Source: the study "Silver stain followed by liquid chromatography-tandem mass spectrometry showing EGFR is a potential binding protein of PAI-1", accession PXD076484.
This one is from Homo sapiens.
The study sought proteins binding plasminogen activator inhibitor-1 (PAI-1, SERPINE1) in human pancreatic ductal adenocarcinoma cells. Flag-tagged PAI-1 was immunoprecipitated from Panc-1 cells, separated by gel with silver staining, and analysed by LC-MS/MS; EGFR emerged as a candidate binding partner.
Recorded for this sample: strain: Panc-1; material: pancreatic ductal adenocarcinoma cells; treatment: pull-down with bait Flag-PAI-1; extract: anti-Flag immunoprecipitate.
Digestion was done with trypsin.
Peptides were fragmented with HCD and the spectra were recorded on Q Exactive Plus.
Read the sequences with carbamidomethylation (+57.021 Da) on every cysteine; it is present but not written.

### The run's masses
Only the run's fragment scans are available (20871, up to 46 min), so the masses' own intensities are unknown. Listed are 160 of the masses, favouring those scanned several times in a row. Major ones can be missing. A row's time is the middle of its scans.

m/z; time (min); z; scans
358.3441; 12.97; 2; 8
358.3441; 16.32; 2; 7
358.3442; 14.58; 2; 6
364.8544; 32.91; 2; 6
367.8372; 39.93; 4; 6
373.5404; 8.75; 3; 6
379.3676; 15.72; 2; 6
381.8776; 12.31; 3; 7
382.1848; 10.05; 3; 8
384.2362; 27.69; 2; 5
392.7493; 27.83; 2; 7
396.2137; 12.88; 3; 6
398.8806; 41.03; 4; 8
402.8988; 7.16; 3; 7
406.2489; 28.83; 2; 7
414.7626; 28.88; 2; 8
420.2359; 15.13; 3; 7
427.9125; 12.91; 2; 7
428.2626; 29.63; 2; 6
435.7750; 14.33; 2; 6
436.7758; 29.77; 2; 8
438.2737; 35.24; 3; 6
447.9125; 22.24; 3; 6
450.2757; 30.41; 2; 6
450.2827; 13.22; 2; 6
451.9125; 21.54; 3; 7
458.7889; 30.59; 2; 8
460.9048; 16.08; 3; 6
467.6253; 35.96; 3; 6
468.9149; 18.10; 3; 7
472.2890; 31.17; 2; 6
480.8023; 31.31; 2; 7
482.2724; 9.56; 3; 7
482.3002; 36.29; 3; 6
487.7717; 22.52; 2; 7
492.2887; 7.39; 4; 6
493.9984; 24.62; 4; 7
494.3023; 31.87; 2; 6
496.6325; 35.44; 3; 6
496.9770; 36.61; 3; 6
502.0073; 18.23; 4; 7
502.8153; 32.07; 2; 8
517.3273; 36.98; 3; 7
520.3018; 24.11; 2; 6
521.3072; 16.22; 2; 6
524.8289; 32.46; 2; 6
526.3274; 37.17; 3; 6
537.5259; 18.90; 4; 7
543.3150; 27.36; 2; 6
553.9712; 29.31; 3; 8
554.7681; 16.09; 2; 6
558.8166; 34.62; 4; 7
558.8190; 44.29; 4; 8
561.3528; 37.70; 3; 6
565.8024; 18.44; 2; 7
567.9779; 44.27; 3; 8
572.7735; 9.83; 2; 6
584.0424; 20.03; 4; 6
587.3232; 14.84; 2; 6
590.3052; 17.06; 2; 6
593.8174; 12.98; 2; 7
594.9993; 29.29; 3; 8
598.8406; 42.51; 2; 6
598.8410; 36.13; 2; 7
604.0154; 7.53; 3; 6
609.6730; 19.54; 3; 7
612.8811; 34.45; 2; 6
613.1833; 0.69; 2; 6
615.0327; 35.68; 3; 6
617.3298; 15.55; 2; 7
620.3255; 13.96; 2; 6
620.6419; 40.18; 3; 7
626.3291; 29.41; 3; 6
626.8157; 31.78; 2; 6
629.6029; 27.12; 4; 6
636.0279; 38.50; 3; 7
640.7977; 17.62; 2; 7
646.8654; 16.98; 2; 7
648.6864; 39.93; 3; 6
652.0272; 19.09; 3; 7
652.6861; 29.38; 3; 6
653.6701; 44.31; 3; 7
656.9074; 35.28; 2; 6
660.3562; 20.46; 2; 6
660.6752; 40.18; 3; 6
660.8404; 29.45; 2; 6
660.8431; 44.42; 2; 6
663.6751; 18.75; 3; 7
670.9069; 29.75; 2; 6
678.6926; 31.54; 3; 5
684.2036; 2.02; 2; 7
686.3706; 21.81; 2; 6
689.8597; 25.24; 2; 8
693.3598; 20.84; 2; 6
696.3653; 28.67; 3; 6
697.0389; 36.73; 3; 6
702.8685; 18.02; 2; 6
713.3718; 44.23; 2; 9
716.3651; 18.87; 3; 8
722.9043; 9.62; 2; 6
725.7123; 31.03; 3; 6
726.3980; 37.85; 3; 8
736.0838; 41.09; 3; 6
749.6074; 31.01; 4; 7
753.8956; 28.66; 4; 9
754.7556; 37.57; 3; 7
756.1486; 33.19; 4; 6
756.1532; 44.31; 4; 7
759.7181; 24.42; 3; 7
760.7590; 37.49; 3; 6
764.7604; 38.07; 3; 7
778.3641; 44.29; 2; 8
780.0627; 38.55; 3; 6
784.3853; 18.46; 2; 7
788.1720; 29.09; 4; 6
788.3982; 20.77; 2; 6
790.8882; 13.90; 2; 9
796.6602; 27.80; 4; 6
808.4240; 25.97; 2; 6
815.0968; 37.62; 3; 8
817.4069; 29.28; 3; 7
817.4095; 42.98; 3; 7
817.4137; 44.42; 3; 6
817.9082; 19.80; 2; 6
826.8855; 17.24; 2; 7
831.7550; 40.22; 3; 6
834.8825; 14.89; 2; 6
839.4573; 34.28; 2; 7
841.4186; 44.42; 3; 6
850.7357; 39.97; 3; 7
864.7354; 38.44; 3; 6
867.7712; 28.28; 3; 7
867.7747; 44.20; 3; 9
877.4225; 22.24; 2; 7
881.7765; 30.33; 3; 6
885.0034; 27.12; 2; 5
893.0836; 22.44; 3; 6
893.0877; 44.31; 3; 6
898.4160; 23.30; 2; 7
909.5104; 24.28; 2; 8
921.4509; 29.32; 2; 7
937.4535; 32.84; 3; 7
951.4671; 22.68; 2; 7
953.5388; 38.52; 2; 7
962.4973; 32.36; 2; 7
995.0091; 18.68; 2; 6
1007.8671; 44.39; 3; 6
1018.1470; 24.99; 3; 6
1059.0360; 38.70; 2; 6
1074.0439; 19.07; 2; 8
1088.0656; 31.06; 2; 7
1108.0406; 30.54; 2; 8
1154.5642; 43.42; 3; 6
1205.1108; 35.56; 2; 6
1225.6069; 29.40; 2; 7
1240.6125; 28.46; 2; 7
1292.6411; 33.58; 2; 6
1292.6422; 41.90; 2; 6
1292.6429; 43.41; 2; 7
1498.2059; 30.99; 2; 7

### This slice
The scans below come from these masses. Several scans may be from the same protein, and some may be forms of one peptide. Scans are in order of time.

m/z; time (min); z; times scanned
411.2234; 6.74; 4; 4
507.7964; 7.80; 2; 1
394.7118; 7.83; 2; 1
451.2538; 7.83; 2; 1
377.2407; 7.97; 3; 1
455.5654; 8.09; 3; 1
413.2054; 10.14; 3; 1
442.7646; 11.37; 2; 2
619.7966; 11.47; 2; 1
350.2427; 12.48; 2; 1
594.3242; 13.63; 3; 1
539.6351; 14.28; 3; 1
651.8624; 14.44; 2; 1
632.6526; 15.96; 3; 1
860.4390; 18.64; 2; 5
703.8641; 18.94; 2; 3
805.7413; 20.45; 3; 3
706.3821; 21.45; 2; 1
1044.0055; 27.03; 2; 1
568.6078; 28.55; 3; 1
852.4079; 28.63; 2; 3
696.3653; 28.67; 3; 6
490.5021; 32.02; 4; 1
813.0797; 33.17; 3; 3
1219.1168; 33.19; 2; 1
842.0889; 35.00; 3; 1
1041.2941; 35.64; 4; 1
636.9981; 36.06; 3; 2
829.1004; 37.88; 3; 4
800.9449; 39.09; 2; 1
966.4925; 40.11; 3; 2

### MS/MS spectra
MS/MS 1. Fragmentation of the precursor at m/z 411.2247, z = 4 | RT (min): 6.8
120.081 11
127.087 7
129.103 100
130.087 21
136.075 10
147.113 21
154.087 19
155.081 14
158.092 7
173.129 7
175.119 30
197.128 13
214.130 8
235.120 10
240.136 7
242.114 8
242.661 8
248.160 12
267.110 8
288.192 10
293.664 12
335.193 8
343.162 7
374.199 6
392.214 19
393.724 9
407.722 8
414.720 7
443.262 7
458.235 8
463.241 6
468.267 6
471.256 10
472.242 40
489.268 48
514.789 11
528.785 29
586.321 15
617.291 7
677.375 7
Interpreted peaks: y1 (147.113); y2 (248.160); y3 (335.193); y4 (392.214); y5 (489.268); y6 (586.321); y6++ (293.664); b2++ (129.103); b4 (443.262); b6 (677.375); b7++ (407.722); b8++ (472.242); b9++ (528.785); y1-NH3 (130.087); y4-H2O (374.199); y5-H2O (471.256); b8-H2O++ (463.241); int(PG-CO) (127.087); int(PG) (155.081); int(PH) (235.120); int(PGS) (242.114); int(HE) (267.110); int(PGST) (343.162)
Call: KKGEPHHELPPGSTK
Probability: 0.99
Protein: Cellular tumor antigen p53 (TP53, P04637)

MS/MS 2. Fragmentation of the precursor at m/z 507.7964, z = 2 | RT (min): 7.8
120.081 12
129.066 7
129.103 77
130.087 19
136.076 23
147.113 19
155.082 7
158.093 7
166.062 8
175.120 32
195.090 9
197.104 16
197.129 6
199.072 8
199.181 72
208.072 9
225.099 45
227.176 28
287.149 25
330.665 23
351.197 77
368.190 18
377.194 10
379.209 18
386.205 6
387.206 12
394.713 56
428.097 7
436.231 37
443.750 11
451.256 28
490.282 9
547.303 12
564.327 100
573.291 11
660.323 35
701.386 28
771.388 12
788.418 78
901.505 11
Interpreted peaks: y1 (147.113); y5 (564.327); y6 (701.386); y6++ (351.197); y7 (788.418); y7++ (394.713); y8 (901.505); y8++ (451.256); b2 (227.176); y1-H2O (129.103); y1-NH3 (130.087); y7-NH3 (771.388); b5-H2O (490.282); b6-H2O (547.303); a2 (199.181); int(HG) (195.090); int(SH-CO) (197.104); int(SH) (225.099); immonium F (120.081)
Call: ILSHGGFRK
Probability: 0.99
Protein: Interleukin enhancer-binding factor 2 (ILF2, Q12905)

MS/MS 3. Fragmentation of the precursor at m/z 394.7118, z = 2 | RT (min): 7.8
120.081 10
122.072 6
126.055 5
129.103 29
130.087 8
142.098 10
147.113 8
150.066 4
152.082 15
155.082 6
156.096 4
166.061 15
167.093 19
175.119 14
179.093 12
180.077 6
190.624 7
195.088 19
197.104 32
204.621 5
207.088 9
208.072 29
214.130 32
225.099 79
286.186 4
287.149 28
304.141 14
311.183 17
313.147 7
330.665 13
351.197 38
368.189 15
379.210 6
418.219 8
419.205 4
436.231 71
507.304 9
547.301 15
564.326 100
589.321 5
Relative to scan 2, this peptide measures about 226.17 Da lighter. The peaks in common include that scan's y1, y5 and y6++.
Interpreted peaks: y1 (147.113); y4 (507.304); y5 (564.326); y6++ (351.197); b2 (225.099); y1-H2O (129.103); y1-NH3 (130.087); y2-NH3 (286.186); y5-NH3 (547.301); b2-H2O (207.088); b6-NH3++ (313.147); a2 (197.104); int(HG-CO) (167.093); int(HG) (195.088); int(GGFR) (418.219); immonium F (120.081)
Call: SHGGFRK
Probability: 0.98
Protein: Interleukin enhancer-binding factor 2 (ILF2, Q12905)

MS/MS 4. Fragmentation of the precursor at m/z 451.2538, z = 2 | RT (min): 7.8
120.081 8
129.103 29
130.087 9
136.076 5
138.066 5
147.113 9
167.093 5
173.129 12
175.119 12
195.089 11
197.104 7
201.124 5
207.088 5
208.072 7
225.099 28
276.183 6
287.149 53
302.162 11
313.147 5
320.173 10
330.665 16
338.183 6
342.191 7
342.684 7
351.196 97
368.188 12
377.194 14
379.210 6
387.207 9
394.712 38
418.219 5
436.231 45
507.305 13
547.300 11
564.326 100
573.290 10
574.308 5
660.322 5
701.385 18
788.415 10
Against scan 3, the neutral mass is about 113.08 Da heavier. Shared peaks include that scan's y1, y4, y5 and y6++. Shifted by that mass: that scan's b2 to 338.183 (b3 here).
Interpreted peaks: y1 (147.113); y4 (507.305); y5 (564.326); y6 (701.385); y6++ (351.196); y7 (788.415); y7++ (394.712); b2 (201.124); b3 (338.183); y1-H2O (129.103); y1-NH3 (130.087); y5-NH3 (547.300); y6-NH3++ (342.684); b3-H2O (320.173); b4-H2O (377.194); a2 (173.129); int(HG-CO) (167.093); int(HG) (195.089); int(SH-CO) (197.104); int(SH-H2O) (207.088); int(SH) (225.099); int(GGFR) (418.219); immonium F (120.081)
Call: LSHGGFRK
Probability: 0.99
Protein: Interleukin enhancer-binding factor 2 (ILF2, Q12905)

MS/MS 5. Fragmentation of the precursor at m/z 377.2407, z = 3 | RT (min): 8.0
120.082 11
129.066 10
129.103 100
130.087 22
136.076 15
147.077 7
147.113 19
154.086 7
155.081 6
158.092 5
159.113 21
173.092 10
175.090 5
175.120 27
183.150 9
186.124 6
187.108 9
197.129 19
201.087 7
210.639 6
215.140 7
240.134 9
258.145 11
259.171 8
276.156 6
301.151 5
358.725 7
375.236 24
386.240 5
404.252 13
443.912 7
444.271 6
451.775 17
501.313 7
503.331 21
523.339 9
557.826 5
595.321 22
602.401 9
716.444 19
Interpreted peaks: y1 (175.120); y3 (375.236); y4 (503.331); y5 (602.401); y6 (716.444); y6++ (358.725); y8++ (451.775); y9++ (501.313); y1-NH3 (158.092); int(SVN) (301.151)
Call: KVSVNVKTVR
Probability: 0.99
Protein: Caveolae-associated protein 1 (CAVIN1, Q6NZI2)

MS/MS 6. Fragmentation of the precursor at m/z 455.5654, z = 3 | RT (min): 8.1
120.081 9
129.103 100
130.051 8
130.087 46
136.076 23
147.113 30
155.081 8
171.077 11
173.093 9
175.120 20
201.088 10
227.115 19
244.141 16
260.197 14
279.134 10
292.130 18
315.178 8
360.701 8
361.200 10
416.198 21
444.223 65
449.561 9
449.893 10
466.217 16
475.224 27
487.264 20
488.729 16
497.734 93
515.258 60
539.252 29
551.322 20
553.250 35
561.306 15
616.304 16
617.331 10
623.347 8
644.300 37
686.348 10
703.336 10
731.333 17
Interpreted peaks: y1 (175.120); y7++ (361.200); y6-NH3 (617.331); b5-H2O (553.250)
Call: APSWEASAPPPPR picked at isotope +2
Probability: 0.30
Also possible: SRQGSLAM(ox)EELK (confidence 0.20)
Protein: G protein-regulated inducer of neurite outgrowth 1 (GPRIN1, Q7Z2K8), if the peptide is right

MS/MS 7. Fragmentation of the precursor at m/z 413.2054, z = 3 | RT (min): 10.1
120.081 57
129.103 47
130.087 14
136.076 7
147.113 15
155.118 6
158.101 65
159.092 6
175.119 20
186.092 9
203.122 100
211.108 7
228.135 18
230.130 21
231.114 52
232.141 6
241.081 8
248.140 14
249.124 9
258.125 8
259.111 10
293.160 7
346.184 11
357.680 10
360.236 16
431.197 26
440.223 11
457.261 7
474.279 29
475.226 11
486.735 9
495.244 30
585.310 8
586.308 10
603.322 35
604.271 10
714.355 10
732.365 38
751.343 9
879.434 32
Interpreted peaks: y1 (147.113); y3 (360.236); y4 (474.279); y5 (603.322); y6 (732.365); y7 (879.434); y7++ (440.223); b2 (231.114); y1-H2O (129.103); y1-NH3 (130.087); y5-H2O (585.310); y5-H2O++ (293.160); y6-H2O (714.355); y6-H2O++ (357.680); y8-H2O++ (495.244); a2 (203.122); int(VQ) (228.135); immonium F (120.081)
Call: MVQFEENGRK
Probability: 0.99
Protein: T-complex protein 1 subunit gamma (CCT3, P49368)

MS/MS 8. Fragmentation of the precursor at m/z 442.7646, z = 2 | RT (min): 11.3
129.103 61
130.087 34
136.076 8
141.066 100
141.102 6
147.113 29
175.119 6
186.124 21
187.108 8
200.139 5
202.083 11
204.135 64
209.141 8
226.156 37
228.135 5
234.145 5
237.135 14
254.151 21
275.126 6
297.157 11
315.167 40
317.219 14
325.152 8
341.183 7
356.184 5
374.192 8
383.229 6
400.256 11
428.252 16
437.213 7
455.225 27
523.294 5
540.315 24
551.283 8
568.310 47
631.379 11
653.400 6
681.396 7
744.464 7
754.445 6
Interpreted peaks: y1 (147.113); y2 (204.135); y3 (317.219); y6 (631.379); y7 (744.464); b2 (141.066); b3 (254.151); b4 (341.183); b5 (455.225); b6 (568.310); b7 (681.396); y1-H2O (129.103); y1-NH3 (130.087); y2-H2O (186.124); y2-NH3 (187.108); b5-H2O (437.213); b6-NH3 (551.283); a3 (226.156); a6 (540.315); a7 (653.400); int(NL-CO) (200.139); int(SN) (202.083); int(NL) (228.135); int(LSN-H2O) (297.157); int(LSN) (315.167); int(LSNL) (428.252)
Call: (+26)-GGLSNLIGK
Probability: 0.45
Also possible: (+26)-GGLSNLGIK (confidence 0.30)

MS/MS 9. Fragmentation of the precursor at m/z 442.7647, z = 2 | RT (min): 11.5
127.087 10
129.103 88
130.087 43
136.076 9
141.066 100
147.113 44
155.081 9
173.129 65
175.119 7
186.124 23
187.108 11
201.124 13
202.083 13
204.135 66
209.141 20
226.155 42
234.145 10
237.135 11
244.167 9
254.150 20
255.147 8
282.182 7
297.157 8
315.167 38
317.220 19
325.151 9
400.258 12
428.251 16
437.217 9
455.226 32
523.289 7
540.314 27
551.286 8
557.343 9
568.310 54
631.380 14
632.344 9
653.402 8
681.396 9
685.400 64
Interpreted peaks: y1 (147.113); y3 (317.220); y6 (631.380); b2 (141.066); b3 (254.150); b5 (455.226); b6 (568.310); y1-H2O (129.103); y1-NH3 (130.087); b5-H2O (437.217); b6-NH3 (551.286); a3 (226.155); a6 (540.314); int(LSN-H2O) (297.157); int(LSN) (315.167); int(LSNL) (428.251)
Call: (+26)-GGLSNLGIK
Probability: 0.65
Also possible: (+26)-GGLSNLIGK (confidence 0.25)
Protein: Trafficking protein particle complex subunit 6B (TRAPPC6B, Q86SZ2), if the peptide is right

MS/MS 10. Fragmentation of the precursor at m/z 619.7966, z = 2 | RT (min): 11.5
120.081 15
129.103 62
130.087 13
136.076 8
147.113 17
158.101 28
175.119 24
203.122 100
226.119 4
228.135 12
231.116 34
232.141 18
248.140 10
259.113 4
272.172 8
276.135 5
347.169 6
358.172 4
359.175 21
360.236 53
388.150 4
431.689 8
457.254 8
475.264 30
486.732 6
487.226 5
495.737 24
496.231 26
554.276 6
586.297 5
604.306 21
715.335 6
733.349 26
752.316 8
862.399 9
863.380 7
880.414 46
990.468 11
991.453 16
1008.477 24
Compared with scan 7, the neutral mass is about 0.98 Da heavier. The peaks in common include that scan's b2, y1 and y3. Moved by the same mass: that scan's y4 to 475.264, y5 to 604.306, y6 to 733.349, y7 to 880.414.
Interpreted peaks: y1 (147.113); y3 (360.236); y4 (475.264); y5 (604.306); y6 (733.349); y7 (880.414); y8 (1008.477); y9++ (554.276); b2 (231.116); b3 (359.175); y1-H2O (129.103); y1-NH3 (130.087); y4-H2O (457.254); y5-H2O (586.297); y6-H2O (715.335); y6-H2O++ (358.172); y7-H2O (862.399); y8-H2O (990.468); y8-NH3 (991.453); y8-H2O++ (495.737); y8-NH3++ (496.231); a2 (203.122); int(VQ) (228.135); int(QF-CO) (248.140); int(QF) (276.135); immonium F (120.081)
Call: MVQFEEN(deam)GRK
Probability: 0.99
Protein: T-complex protein 1 subunit gamma (CCT3, P49368)

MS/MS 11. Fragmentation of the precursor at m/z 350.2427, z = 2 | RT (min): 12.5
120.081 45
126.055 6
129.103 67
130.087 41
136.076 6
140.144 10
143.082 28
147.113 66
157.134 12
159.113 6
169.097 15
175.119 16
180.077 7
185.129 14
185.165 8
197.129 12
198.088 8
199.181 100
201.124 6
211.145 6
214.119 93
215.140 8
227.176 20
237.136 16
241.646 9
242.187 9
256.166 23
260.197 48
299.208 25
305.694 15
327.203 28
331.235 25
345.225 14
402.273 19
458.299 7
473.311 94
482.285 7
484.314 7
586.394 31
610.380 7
Interpreted peaks: y1 (147.113); y2 (260.197); y3 (331.235); y4 (402.273); y5 (473.311); y6 (586.394); b2 (227.176); y1-H2O (129.103); y1-NH3 (130.087); y2-H2O (242.187); a2 (199.181); int(AA) (143.082); int(LA-CO) (157.134); int(LA) (185.129); int(AAA) (214.119); int(LAA) (256.166); int(LAAA) (327.203)
Call: LLAAALK
Probability: 0.98
Protein: Transducin beta-like protein 2 (TBL2, Q9Y4P3) (or a close relative)

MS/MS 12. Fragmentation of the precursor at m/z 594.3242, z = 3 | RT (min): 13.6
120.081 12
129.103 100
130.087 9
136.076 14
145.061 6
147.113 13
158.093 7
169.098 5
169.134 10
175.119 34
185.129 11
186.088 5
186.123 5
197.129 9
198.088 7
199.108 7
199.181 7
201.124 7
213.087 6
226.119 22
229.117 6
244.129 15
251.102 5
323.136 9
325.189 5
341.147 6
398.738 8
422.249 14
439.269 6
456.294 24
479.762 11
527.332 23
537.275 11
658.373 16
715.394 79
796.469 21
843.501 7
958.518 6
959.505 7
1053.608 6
Interpreted peaks: y1 (175.119); y7 (796.469); y7++ (398.738); y10 (1053.608); b2 (145.061); y1-NH3 (158.093); b3-H2O (198.088)
Call: GSASTPVQGSIPEGKPLR
Probability: 0.60
Protein: Arf-GAP domain and FG repeat-containing protein 2 (AGFG2, O95081), if the peptide is right
Another precursor seems to contribute: IDDKGMAPALR (2+, m/z 593.82): b2 (229.117); y4 (456.294); y5 (527.332); y6 (658.373); y7 (715.394); y9 (958.518)

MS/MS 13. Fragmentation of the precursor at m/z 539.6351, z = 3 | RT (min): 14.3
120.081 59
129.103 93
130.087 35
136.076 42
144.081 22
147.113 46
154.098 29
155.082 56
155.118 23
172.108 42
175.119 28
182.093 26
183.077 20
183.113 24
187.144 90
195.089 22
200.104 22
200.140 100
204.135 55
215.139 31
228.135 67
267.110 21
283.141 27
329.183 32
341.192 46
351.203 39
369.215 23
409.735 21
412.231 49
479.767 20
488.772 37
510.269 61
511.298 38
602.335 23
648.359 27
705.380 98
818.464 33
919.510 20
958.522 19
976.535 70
Interpreted peaks: y1 (147.113); y2 (204.135); y3 (341.192); y4 (412.231); y5 (511.298); y6 (648.359); y7 (705.380); y8 (818.464); y8++ (409.735); y9 (919.510); y10 (976.535); y10++ (488.772); y12++ (602.335); b2 (200.104); y1-H2O (129.103); y1-NH3 (130.087); y10-H2O (958.522); y10-H2O++ (479.767); b2-H2O (182.093); b2-NH3 (183.077); b3-H2O (283.141); b5-H2O (510.269); a2 (172.108); int(TI-CO) (187.144); int(GH) (195.089); int(IN-CO) (200.140); int(TI) (215.139); int(IN) (228.135); int(TIN) (329.183)
Call: QATINIGTIGHVAHGK
Probability: 0.99
Protein: Eukaryotic translation initiation factor 2 subunit 3 (EIF2S3, P41091) (or a close relative)

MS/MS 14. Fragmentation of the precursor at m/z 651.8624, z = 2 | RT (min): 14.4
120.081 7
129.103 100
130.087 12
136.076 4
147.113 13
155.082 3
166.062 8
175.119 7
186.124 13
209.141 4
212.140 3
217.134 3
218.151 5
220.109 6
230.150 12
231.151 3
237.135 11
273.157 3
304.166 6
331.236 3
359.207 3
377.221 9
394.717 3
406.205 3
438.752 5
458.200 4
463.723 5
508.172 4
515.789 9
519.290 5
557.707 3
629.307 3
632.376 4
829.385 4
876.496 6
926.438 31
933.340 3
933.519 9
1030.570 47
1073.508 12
Interpreted peaks: y1 (175.119); y4 (406.205); y5 (519.290); y6 (632.376); y8 (876.496); y8++ (438.752); y9 (933.519); y10 (1030.570); y10++ (515.789); b3 (273.157); immonium F (120.081)
Call: SGKPGPFLLSGSR
Probability: 0.99
Protein: Platelet-activating factor acetylhydrolase IB subunit beta (PAFAH1B1, P43034)

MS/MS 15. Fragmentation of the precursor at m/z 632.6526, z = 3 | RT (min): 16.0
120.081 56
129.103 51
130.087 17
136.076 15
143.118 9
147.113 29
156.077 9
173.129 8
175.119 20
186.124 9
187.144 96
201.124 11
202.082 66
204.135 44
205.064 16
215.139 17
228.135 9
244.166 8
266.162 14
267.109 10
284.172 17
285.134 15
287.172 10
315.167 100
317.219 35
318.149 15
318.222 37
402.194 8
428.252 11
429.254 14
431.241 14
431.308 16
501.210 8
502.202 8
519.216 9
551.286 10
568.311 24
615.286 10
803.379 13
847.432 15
Interpreted peaks: y1 (147.113); y2 (284.172); y3 (431.241); y7 (847.432); b2 (215.139); b7 (803.379); b7++ (402.194); y1-H2O (129.103); y1-NH3 (130.087); y2-H2O (266.162); a2 (187.144); immonium F (120.081)
Call: TLNAHEHFVTSLDFHK
Probability: 0.90
Protein: Platelet-activating factor acetylhydrolase IB subunit beta (PAFAH1B1, P43034)

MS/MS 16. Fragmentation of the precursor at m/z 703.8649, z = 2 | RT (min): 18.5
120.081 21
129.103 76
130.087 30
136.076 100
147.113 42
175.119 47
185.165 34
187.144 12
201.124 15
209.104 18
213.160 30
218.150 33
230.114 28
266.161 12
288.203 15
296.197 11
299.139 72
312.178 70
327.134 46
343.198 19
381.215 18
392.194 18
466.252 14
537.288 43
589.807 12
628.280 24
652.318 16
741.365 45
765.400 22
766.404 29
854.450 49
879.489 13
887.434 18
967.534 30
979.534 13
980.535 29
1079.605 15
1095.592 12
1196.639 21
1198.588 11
Interpreted peaks: y1 (147.113); y2 (218.150); y3 (381.215); y7 (887.434); b3 (392.194); y1-H2O (129.103); y1-NH3 (130.087); y2-NH3 (201.124); immonium F (120.081); immonium Y (136.076)
Call: (+26)-LDHKFDLMYAK
Probability: 0.60
Protein: Tubulin alpha-1A chain (TUBA1A, Q71U36) (or a close relative), if the peptide is right

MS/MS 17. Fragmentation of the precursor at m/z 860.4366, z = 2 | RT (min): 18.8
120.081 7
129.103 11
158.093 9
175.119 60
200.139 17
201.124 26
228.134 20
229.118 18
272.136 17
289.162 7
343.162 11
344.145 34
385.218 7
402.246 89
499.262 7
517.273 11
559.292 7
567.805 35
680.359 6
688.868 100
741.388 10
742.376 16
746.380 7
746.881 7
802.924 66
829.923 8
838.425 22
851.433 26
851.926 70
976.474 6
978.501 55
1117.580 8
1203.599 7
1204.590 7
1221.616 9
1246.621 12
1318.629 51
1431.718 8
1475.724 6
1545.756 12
Interpreted peaks: y1 (175.119); y2 (289.162); y3 (402.246); y8 (978.501); y9++ (567.805); y11++ (688.868); y12++ (746.380); y13++ (802.924); b2 (229.118); b3 (344.145); b6 (742.376); b10 (1204.590); b11 (1318.629); b12 (1431.718); b13 (1545.756); y1-NH3 (158.093); y2-NH3 (272.136); y3-NH3 (385.218); y4-NH3 (499.262); y9-NH3 (1117.580); y9-NH3++ (559.292); y10-NH3 (1246.621); y11-NH3++ (680.359); a2 (201.124); precursor-H2O++ (851.433); precursor-NH3++ (851.926); int(NL-CO) (200.139); int(NL) (228.134); y12++ M+1 (746.881)
Call: N(deam)LDIERPTYTNLNR
Probability: 0.99
Protein: Tubulin alpha-1A chain (TUBA1A, Q71U36) (or a close relative)

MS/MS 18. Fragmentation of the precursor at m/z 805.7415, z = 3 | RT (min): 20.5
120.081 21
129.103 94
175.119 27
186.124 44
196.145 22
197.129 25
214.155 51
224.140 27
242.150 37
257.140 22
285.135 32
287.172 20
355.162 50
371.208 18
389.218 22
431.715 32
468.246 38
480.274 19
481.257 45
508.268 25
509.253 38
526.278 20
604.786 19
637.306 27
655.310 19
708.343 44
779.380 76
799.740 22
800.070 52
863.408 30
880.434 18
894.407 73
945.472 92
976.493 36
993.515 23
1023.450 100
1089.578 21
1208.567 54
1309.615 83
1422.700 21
Interpreted peaks: y1 (175.119); y5 (637.306); y6 (708.343); y7 (779.380); y8 (894.407); y9 (1023.450); y11 (1208.567); y11++ (604.786); y12 (1309.615); y12++ (655.310); y13 (1422.700); y17++ (945.472); b2 (242.150); b3 (389.218); b4 (526.278); b7 (880.434); b8 (993.515); b2-H2O (224.140); b3-H2O (371.208); b4-H2O (508.268); b4-NH3 (509.253); b7-NH3 (863.408); b7-H2O++ (431.715); b8-NH3 (976.493); b9-NH3 (1089.578); a2 (214.155); precursor-H2O+++ (799.740); precursor-NH3+++ (800.070); int(GK) (186.124); int(FH-CO) (257.140); int(FH) (285.135); int(TGK) (287.172); int(PEQ) (355.162); int(PEQL) (468.246); immonium F (120.081)
Call: QLFHPEQLITGKEDAANNYAR
Probability: 0.99
Protein: Tubulin alpha-1A chain (TUBA1A, Q71U36) (or a close relative)

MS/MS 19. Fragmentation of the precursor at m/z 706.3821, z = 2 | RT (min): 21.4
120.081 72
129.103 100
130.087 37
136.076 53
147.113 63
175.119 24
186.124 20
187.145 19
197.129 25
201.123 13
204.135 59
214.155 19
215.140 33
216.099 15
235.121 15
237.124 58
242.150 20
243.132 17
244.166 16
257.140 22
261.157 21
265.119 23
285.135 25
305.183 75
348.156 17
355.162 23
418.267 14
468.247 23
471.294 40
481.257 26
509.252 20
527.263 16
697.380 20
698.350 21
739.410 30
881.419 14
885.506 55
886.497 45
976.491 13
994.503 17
Interpreted peaks: y1 (147.113); y2 (204.135); y3 (305.183); y4 (418.267); y8 (885.506); b2 (243.132); b4 (527.263); b7 (881.419); b8 (994.503); y1-H2O (129.103); y1-NH3 (130.087); y2-H2O (186.124); b4-H2O (509.252); b8-H2O (976.491); a2 (215.140); precursor-H2O++ (697.380); int(QL-CO) (214.155); int(HP) (235.121); int(QL) (242.150); int(FH-CO) (257.140); int(FH) (285.135); int(PEQ) (355.162); int(PEQL) (468.247); immonium F (120.081)
Call: Q(deam)LFHPEQLITGK
Probability: 0.90
Protein: Tubulin alpha-1A chain (TUBA1A, Q71U36) (or a close relative)

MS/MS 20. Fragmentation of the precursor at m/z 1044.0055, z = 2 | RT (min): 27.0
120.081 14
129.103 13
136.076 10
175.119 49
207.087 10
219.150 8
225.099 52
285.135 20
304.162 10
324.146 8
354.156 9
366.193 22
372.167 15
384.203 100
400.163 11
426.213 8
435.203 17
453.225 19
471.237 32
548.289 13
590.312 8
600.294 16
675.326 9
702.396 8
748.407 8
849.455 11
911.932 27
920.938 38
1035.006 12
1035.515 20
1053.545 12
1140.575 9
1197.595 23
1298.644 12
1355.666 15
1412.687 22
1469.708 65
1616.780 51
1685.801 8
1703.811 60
Interpreted peaks: y1 (175.119); y2 (304.162); y3 (435.203); y4 (548.289); y6 (748.407); y7 (849.455); y9 (1053.545); y10 (1140.575); y11 (1197.595); y12 (1298.644); y13 (1355.666); y14 (1412.687); y15 (1469.708); y16 (1616.780); y17 (1703.811); y18++ (920.938); b3 (384.203); b4 (471.237); b6 (675.326); y17-H2O (1685.801); y18-H2O++ (911.932); b3-H2O (366.193); b4-H2O (453.225); b5-H2O (600.294); a2 (219.150); precursor-H2O++ (1035.006); int(HS-H2O) (207.087); int(HS) (225.099); int(FH) (285.135); int(FHS-H2O) (354.156); int(FHS) (372.167); immonium F (120.081); precursor-H2O++ M+1 (1035.515)
Call: VFHSFGGGTGSGFTSLLMER
Probability: 0.99
Protein: Tubulin alpha-1A chain (TUBA1A, Q71U36) (or a close relative)

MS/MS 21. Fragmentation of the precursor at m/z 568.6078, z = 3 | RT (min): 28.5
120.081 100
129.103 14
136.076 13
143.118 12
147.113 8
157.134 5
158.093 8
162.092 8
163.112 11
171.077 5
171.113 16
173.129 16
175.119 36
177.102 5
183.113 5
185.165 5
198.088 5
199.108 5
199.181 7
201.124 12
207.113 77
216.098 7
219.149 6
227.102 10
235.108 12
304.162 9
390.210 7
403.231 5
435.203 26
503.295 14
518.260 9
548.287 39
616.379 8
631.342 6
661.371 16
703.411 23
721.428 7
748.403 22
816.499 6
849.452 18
Relative to scan 20, the neutral mass is about 383.19 Da lighter. Shared peaks include that scan's y1, y2, y3, y4, y6 and y7.
Interpreted peaks: y1 (175.119); y2 (304.162); y3 (435.203); y4 (548.287); y5 (661.371); y6 (748.403); y7 (849.452); b2 (235.108); y1-NH3 (158.093); a2 (207.113); int(SL-CO) (173.129); int(SL-H2O) (183.113); int(GGT-H2O) (198.088); int(SL) (201.124); int(GGT) (216.098); immonium F (120.081)
Call: SFGGGTGSGFTSLLMER
Probability: 0.99
Protein: Tubulin alpha-1A chain (TUBA1A, Q71U36) (or a close relative)

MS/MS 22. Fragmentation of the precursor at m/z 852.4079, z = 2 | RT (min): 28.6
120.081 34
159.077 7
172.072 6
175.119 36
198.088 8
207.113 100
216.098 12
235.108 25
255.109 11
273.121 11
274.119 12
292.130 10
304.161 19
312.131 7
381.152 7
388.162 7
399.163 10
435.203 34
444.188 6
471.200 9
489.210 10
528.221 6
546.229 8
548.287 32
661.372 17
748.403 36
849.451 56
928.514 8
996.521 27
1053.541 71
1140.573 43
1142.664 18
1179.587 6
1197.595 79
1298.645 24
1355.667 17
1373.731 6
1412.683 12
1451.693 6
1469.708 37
Same neutral mass as scan 21, at another charge and at about the same time. Recurring here: that scan's b2, y1, y2, y3, y4, y5, y6 and y7.
Interpreted peaks: y1 (175.119); y2 (304.161); y3 (435.203); y4 (548.287); y5 (661.372); y6 (748.403); y7 (849.451); y8 (996.521); y9 (1053.541); y10 (1140.573); y11 (1197.595); y12 (1298.645); y13 (1355.667); y14 (1412.683); y15 (1469.708); b2 (235.108); b3 (292.130); y11-H2O (1179.587); y15-H2O (1451.693); b3-H2O (274.119); b5-H2O (388.162); b6-H2O (489.210); b7-H2O (546.229); a2 (207.113); int(GT) (159.077); int(GGG) (172.072); int(GGT-H2O) (198.088); int(GGT) (216.098); int(GGGT) (273.121); immonium F (120.081)
Call: SFGGGTGSGFTSLLMER
Probability: 0.99
Protein: Tubulin alpha-1A chain (TUBA1A, Q71U36) (or a close relative)

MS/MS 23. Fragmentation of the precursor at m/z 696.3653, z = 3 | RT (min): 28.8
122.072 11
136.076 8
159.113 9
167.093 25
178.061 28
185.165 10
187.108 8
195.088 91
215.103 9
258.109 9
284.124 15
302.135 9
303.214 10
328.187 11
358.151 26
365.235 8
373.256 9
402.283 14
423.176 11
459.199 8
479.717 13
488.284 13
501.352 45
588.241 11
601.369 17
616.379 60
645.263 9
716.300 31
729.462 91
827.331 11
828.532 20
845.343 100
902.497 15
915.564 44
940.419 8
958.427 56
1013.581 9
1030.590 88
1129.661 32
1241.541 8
Interpreted peaks: y2 (303.214); y3 (402.283); y4 (501.352); y5 (616.379); y6 (729.462); y6++ (365.235); y7 (828.532); y8 (915.564); y9 (1030.590); y10 (1129.661); b2 (195.088); b3 (358.151); b4 (459.199); b5 (588.241); b6 (645.263); b7 (716.300); b8 (845.343); b8++ (423.176); b9 (958.427); b9++ (479.717); b8-H2O (827.331); b9-H2O (940.419); b12-H2O (1241.541); a2 (167.093); int(SV-CO) (159.113); int(SV) (187.108); int(VD) (215.103); int(EGA) (258.109); int(VDS-H2O) (284.124); int(VDS) (302.135); int(LVD) (328.187); immonium Y (136.076)
Call: GHYTEGAELVDSVLDVVRK
Probability: 0.99
Protein: Tubulin beta chain (TUBB, P07437) (or a close relative)

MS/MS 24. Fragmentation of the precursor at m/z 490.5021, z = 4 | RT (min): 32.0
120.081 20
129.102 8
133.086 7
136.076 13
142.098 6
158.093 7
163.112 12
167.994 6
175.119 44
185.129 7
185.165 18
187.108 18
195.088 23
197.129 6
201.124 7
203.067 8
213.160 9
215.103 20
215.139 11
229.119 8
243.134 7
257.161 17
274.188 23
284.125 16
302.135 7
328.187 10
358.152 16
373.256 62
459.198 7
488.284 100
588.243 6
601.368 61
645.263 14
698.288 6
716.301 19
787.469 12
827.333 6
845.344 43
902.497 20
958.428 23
Compared with scan 23, this peptide measures about 128.09 Da lighter. Recurring here: that scan's b2, b3, b4, b5, b6, b7, b8 and b9. Shifted by that mass: that scan's y2 to 175.119 (y1 here), y3 to 274.188 (y2 here), y4 to 373.256 (y3 here), y5 to 488.284 (y4 here), y6 to 601.368 (y5 here).
Interpreted peaks: y1 (175.119); y2 (274.188); y3 (373.256); y4 (488.284); y5 (601.368); y7 (787.469); y8 (902.497); b2 (195.088); b3 (358.152); b4 (459.198); b5 (588.243); b6 (645.263); b7 (716.301); b8 (845.344); b9 (958.428); y1-NH3 (158.093); y2-NH3 (257.161); b7-H2O (698.288); b8-H2O (827.333); int(LV-CO) (185.165); int(SV) (187.108); int(LD-CO) (201.124); int(DS) (203.067); int(LV) (213.160); int(VD) (215.103); int(EL-CO) (215.139); int(LD) (229.119); int(EL) (243.134); int(VDS-H2O) (284.125); int(VDS) (302.135); int(LVD) (328.187); immonium Y (136.076)
Call: GHYTEGAELVDSVLDVVR
Probability: 0.99
Protein: Tubulin beta chain (TUBB, P07437) (or a close relative)

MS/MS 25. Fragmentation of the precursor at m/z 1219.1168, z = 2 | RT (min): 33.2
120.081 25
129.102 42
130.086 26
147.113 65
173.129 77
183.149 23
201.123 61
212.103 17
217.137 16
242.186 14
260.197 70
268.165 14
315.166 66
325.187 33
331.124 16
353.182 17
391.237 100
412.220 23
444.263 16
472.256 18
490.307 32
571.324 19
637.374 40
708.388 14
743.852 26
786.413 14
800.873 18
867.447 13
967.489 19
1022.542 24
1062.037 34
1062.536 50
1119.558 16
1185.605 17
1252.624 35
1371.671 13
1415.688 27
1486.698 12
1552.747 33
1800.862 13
Interpreted peaks: y1 (147.113); y2 (260.197); y3 (391.237); y4 (490.307); y5 (637.374); y8 (967.489); y11 (1252.624); y12 (1415.688); y13 (1552.747); y19++ (1062.037); b2 (201.123); b3 (315.166); b4 (412.220); b8 (786.413); b10 (1022.542); b11 (1185.605); b13 (1371.671); b17 (1800.862); y1-H2O (129.102); y1-NH3 (130.086); y2-H2O (242.186); a2 (173.129); int(NP) (212.103); int(PLG) (268.165); int(INP) (325.187); int(TND) (331.124); int(PLGGF) (472.256); int(PLGGFV) (571.324); immonium F (120.081); y19++ M+1 (1062.536)
Call: SINPLGGFVHYGEVTNDFVMLK
Probability: 0.99
Protein: Large ribosomal subunit protein uL3 (RPL3, P39023)

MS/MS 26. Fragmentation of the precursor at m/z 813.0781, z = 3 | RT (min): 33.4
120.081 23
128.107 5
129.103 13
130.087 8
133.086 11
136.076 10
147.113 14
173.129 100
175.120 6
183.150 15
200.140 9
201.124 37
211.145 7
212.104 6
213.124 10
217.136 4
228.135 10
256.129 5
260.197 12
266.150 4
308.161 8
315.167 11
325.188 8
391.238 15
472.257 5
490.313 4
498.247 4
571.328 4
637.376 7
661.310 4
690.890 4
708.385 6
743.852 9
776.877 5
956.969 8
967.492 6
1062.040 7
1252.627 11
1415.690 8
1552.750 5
Same neutral mass as scan 25, in a different charge state and at about the same time. Recurring here: scan 25's y2, y3, y5, y8, y11, y12, y13 and y19++.
Interpreted peaks: y1 (147.113); y2 (260.197); y3 (391.238); y5 (637.376); y8 (967.492); y11 (1252.627); y12 (1415.690); y13 (1552.750); y13++ (776.877); y17++ (956.969); y19++ (1062.040); b2 (201.124); b3 (315.167); y1-H2O (129.103); y1-NH3 (130.087); a2 (173.129); int(PL-CO) (183.150); int(IN-CO) (200.140); int(PL) (211.145); int(NP) (212.104); int(IN) (228.135); int(INP) (325.188); int(PLGGF) (472.257); int(PLGGFV) (571.328); immonium F (120.081); immonium Y (136.076)
Call: SINPLGGFVHYGEVTNDFVMLK
Probability: 0.99
Protein: Large ribosomal subunit protein uL3 (RPL3, P39023)

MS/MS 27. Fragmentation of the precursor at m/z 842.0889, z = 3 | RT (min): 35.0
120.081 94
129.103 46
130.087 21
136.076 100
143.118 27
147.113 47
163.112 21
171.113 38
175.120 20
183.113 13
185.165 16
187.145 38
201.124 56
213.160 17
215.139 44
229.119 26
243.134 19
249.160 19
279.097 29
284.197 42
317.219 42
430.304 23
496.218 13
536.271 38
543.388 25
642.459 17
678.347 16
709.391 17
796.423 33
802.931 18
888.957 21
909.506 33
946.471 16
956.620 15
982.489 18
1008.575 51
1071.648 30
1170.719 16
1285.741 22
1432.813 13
Interpreted peaks: y1 (147.113); y3 (317.219); y4 (430.304); y5 (543.388); y6 (642.459); y9 (956.620); y10 (1071.648); y11 (1170.719); y12 (1285.741); y13 (1432.813); y15++ (802.931); y17++ (888.957); y18++ (946.471); b2 (171.113); b3 (284.197); y1-H2O (129.103); y1-NH3 (130.087); a2 (143.118); int(VL-CO) (185.165); int(VL) (213.160); int(YD) (279.097); immonium F (120.081); immonium Y (136.076)
Call: LGIYDADGDGDFDVDDAKVLLGLK
Probability: 0.99
Protein: Aspartyl/asparaginyl beta-hydroxylase (ASPH, Q12797)
Another precursor seems to contribute: TLFSNIVLSGGSTLFK (2+, m/z 842.47): b2 (215.139); y7 (709.391); y8 (796.423); y9 (909.506); y10 (1008.575)

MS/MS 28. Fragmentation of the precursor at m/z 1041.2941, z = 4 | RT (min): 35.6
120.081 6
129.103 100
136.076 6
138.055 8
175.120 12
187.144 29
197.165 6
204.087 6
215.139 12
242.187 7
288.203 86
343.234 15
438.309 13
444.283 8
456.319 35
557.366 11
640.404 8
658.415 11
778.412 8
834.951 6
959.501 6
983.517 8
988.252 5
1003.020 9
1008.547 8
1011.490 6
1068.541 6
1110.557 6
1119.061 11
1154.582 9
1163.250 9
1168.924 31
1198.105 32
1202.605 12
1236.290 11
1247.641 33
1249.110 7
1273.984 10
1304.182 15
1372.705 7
Interpreted peaks: y1 (175.120); y2 (288.203); y17++ (959.501); y18++ (1003.020); y19++ (1068.541); y20++ (1119.061); y21++ (1154.582); y22++ (1198.105); y23++ (1247.641); y24++ (1304.182); y25++ (1372.705); y32+++ (1168.924); y33+++ (1202.605); y34+++ (1236.290); y35+++ (1273.984); b2 (215.139); b3 (343.234); b4 (456.319); b5 (557.366); b6 (658.415); b14++ (778.412); b15++ (834.951); y20-NH3++ (1110.557); b4-H2O (438.309); b6-H2O (640.404); a2 (187.144); int(LK) (242.187); int(KLTT) (444.283); immonium F (120.081); immonium Y (136.076)
Call: TLKLTTPTYGDLNHLVSATMSGVTTCLRFPGQLNADLR
Probability: 0.90
Protein: Tubulin beta chain (TUBB, P07437) (or a close relative)

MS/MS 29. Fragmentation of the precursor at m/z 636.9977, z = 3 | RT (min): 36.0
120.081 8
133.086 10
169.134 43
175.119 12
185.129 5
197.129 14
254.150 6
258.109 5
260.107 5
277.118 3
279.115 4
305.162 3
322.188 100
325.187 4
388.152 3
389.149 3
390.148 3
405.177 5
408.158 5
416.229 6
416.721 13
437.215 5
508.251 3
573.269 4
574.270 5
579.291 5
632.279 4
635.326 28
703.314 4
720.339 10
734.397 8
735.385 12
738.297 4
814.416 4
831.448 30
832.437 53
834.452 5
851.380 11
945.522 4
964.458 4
Interpreted peaks: y1 (175.119); y2 (322.188); y6 (635.326); y7 (734.397); y8 (831.448); y8++ (416.229); b2 (185.129); b5 (573.269); b6 (720.339); b7 (851.380); b8 (964.458); y2-NH3 (305.162); y8-NH3 (814.416); b6-NH3 (703.314); int(PV-CO) (169.134); int(PV) (197.129); int(PVG) (254.150); int(QE) (258.109); int(MQ) (260.107); int(EF) (277.118); int(FM) (279.115); int(PVGA) (325.187); int(MQE) (389.149); int(EFM-H2O) (390.148); int(QEF) (405.177); int(EFM) (408.158); immonium F (120.081); b5 M+1 (574.270)
Call: LAMQEFMILPVGAANFR picked at isotope +1
Probability: 0.90
Protein: Alpha-enolase (ENO1, P06733)

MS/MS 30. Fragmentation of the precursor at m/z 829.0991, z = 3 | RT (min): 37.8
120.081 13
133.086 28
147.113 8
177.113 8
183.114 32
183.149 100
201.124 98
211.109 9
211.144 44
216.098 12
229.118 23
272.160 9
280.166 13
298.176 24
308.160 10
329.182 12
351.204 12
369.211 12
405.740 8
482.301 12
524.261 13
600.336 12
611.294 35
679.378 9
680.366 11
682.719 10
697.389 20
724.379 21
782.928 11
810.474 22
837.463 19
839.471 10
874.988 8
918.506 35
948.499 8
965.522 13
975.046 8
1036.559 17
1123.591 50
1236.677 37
Interpreted peaks: y1 (147.113); b13++ (782.928); b14++ (839.471)
Call: TIPWLEDRVPQKTIQEM(ox)QQ(deam)K
Probability: 0.20
Also possible: TIPWLEDRVPQKTIQ(deam)EM(ox)QQK (confidence 0.15); TIPWLEDRVPQKTIQEM(ox)Q(deam)QK (confidence 0.10); PRGCLPSIDEARPAGPGPAPASRR (confidence 0.10)
Protein: Alpha-actinin-4 (ACTN4, O43707), if the peptide is right

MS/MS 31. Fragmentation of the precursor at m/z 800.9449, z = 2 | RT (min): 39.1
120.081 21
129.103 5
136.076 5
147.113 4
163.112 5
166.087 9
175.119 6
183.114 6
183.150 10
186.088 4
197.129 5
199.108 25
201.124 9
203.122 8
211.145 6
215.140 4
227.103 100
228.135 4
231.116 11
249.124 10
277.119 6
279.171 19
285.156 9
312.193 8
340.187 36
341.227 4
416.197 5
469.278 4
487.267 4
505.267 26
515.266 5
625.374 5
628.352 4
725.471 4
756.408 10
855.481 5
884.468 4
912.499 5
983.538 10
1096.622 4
Interpreted peaks: y1 (166.087); y2 (279.171); y4 (505.267); b2 (231.116); b4 (416.197); b5 (515.266); b6 (628.352); b8 (756.408); b9 (855.481); b10 (912.499); b11 (983.538); b12 (1096.622); a2 (203.122); int(GAV) (228.135); int(VGQ) (285.156); int(LPE) (340.187); immonium F (120.081)
Call: MVGQVLGAVGALPEIF
Probability: 0.99
Protein: Eukaryotic translation initiation factor 2 subunit 3 (EIF2S3, P41091)

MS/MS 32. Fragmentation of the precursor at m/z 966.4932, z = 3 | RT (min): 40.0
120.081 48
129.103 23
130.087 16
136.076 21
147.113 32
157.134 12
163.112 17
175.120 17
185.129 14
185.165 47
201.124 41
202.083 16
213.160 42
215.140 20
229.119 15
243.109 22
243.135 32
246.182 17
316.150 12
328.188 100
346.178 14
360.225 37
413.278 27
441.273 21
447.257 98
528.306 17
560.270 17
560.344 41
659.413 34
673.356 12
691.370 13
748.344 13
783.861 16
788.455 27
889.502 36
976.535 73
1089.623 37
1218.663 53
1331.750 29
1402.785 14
Interpreted peaks: y1 (147.113); y2 (246.182); y3 (360.225); y4 (447.257); y5 (560.344); y6 (659.413); y7 (788.455); y8 (889.502); y9 (976.535); y10 (1089.623); y11 (1218.663); y12 (1331.750); y13 (1402.785); b2 (213.160); b3 (328.188); b4 (441.273); b5 (528.306); b6 (691.370); y1-H2O (129.103); y1-NH3 (130.087); b6-H2O (673.356); a2 (185.165); a4 (413.278); int(AI-CO) (157.134); int(AI) (185.129); int(IS) (201.124); int(SN) (202.083); int(IE-CO) (215.140); int(DI) (229.119); int(NQ) (243.109); int(IE) (243.135); int(DIS) (316.150); immonium F (120.081); immonium Y (136.076)
Call: LVDISYGGEN(deam)GFNQAIELSTEVLSNVK
Probability: 0.60
Also possible: LVDISYGGENGFNQAIELSTEVLSNVK picked at isotope +1 (confidence 0.10); LVDISYGGENGFN(deam)QAIELSTEVLSNVK (confidence 0.05)
Protein: Eukaryotic peptide chain release factor subunit 1 (ETF1, P62495), if the peptide is right

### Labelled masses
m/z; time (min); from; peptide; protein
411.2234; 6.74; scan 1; KKGEPHHELPPGSTK; TP53
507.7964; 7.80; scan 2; ILSHGGFRK; ILF2
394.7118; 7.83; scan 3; SHGGFRK; ILF2
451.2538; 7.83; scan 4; LSHGGFRK; ILF2
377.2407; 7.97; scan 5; KVSVNVKTVR; CAVIN1
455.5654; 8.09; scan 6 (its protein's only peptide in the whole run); APSWEASAPPPPR picked at isotope +2 (only a guess); GPRIN1, if the peptide is right (rests on one peptide)
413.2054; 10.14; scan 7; MVQFEENGRK; CCT3
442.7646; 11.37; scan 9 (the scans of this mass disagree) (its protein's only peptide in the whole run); (+26)-GGLSNLGIK (uncertain); TRAPPC6B, if the peptide is right (rests on one peptide)
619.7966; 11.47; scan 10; MVQFEEN(deam)GRK; CCT3
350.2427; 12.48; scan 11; LLAAALK; TBL2 (or a close relative)
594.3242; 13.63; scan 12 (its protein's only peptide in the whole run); GSASTPVQGSIPEGKPLR (uncertain); AGFG2, if the peptide is right (rests on one peptide)
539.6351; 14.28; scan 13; QATINIGTIGHVAHGK; EIF2S3 (or a close relative)
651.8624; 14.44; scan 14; SGKPGPFLLSGSR; PAFAH1B1
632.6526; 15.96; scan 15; TLNAHEHFVTSLDFHK; PAFAH1B1
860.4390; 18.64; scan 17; N(deam)LDIERPTYTNLNR; TUBA1A (or a close relative)
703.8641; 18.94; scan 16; (+26)-LDHKFDLMYAK (uncertain); TUBA1A (or a close relative), if the peptide is right
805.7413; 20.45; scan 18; QLFHPEQLITGKEDAANNYAR; TUBA1A (or a close relative)
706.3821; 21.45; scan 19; Q(deam)LFHPEQLITGK; TUBA1A (or a close relative)
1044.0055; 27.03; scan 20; VFHSFGGGTGSGFTSLLMER; TUBA1A (or a close relative)
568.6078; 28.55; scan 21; SFGGGTGSGFTSLLMER; TUBA1A (or a close relative)
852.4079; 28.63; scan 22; SFGGGTGSGFTSLLMER; TUBA1A (or a close relative)
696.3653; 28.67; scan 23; GHYTEGAELVDSVLDVVRK; TUBB (or a close relative)
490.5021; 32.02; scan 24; GHYTEGAELVDSVLDVVR; TUBB (or a close relative)
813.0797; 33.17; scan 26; SINPLGGFVHYGEVTNDFVMLK; RPL3
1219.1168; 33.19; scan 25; SINPLGGFVHYGEVTNDFVMLK; RPL3
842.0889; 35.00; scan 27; LGIYDADGDGDFDVDDAKVLLGLK; ASPH
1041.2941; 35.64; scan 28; TLKLTTPTYGDLNHLVSATMSGVTTCLRFPGQLNADLR; TUBB (or a close relative)
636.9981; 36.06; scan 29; LAMQEFMILPVGAANFR picked at isotope +1; ENO1
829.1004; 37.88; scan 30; TIPWLEDRVPQKTIQEM(ox)QQ(deam)K (only a guess); ACTN4, if the peptide is right
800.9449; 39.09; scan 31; MVGQVLGAVGALPEIF; EIF2S3
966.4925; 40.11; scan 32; LVDISYGGEN(deam)GFNQAIELSTEVLSNVK (uncertain); ETF1, if the peptide is right

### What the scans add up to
- Scans 2, 3 and 4: 3 peptides of Interleukin enhancer-binding factor 2 (ILF2, Q12905). These scans cover residues 320-328 of its 390 residues.
- Scans 13 and 31: 2 peptides of Eukaryotic translation initiation factor 2 subunit 3 (EIF2S3, P41091). These scans cover residues 39-54 and 353-368 of its 472 residues. 1 of the peptides could also come from a close relative.
- Scans 14 and 15: 2 peptides of Platelet-activating factor acetylhydrolase IB subunit beta (PAFAH1B1, P43034). These scans cover residues 304-316 and 375-390 of its 410 residues.
- Scans 17, 18, 19, 20, 21 and 22: 5 peptides of Tubulin alpha-1A chain (TUBA1A, Q71U36). These scans cover residues 85-105, 137-156 and 216-229 of its 451 residues. Each could also come from a close relative. Scan 16 may belong here too.
- Scans 23, 24 and 28: 3 peptides of Tubulin beta chain (TUBB, P07437). These scans cover residues 104-122 and 214-251 of its 444 residues. Each could also come from a close relative.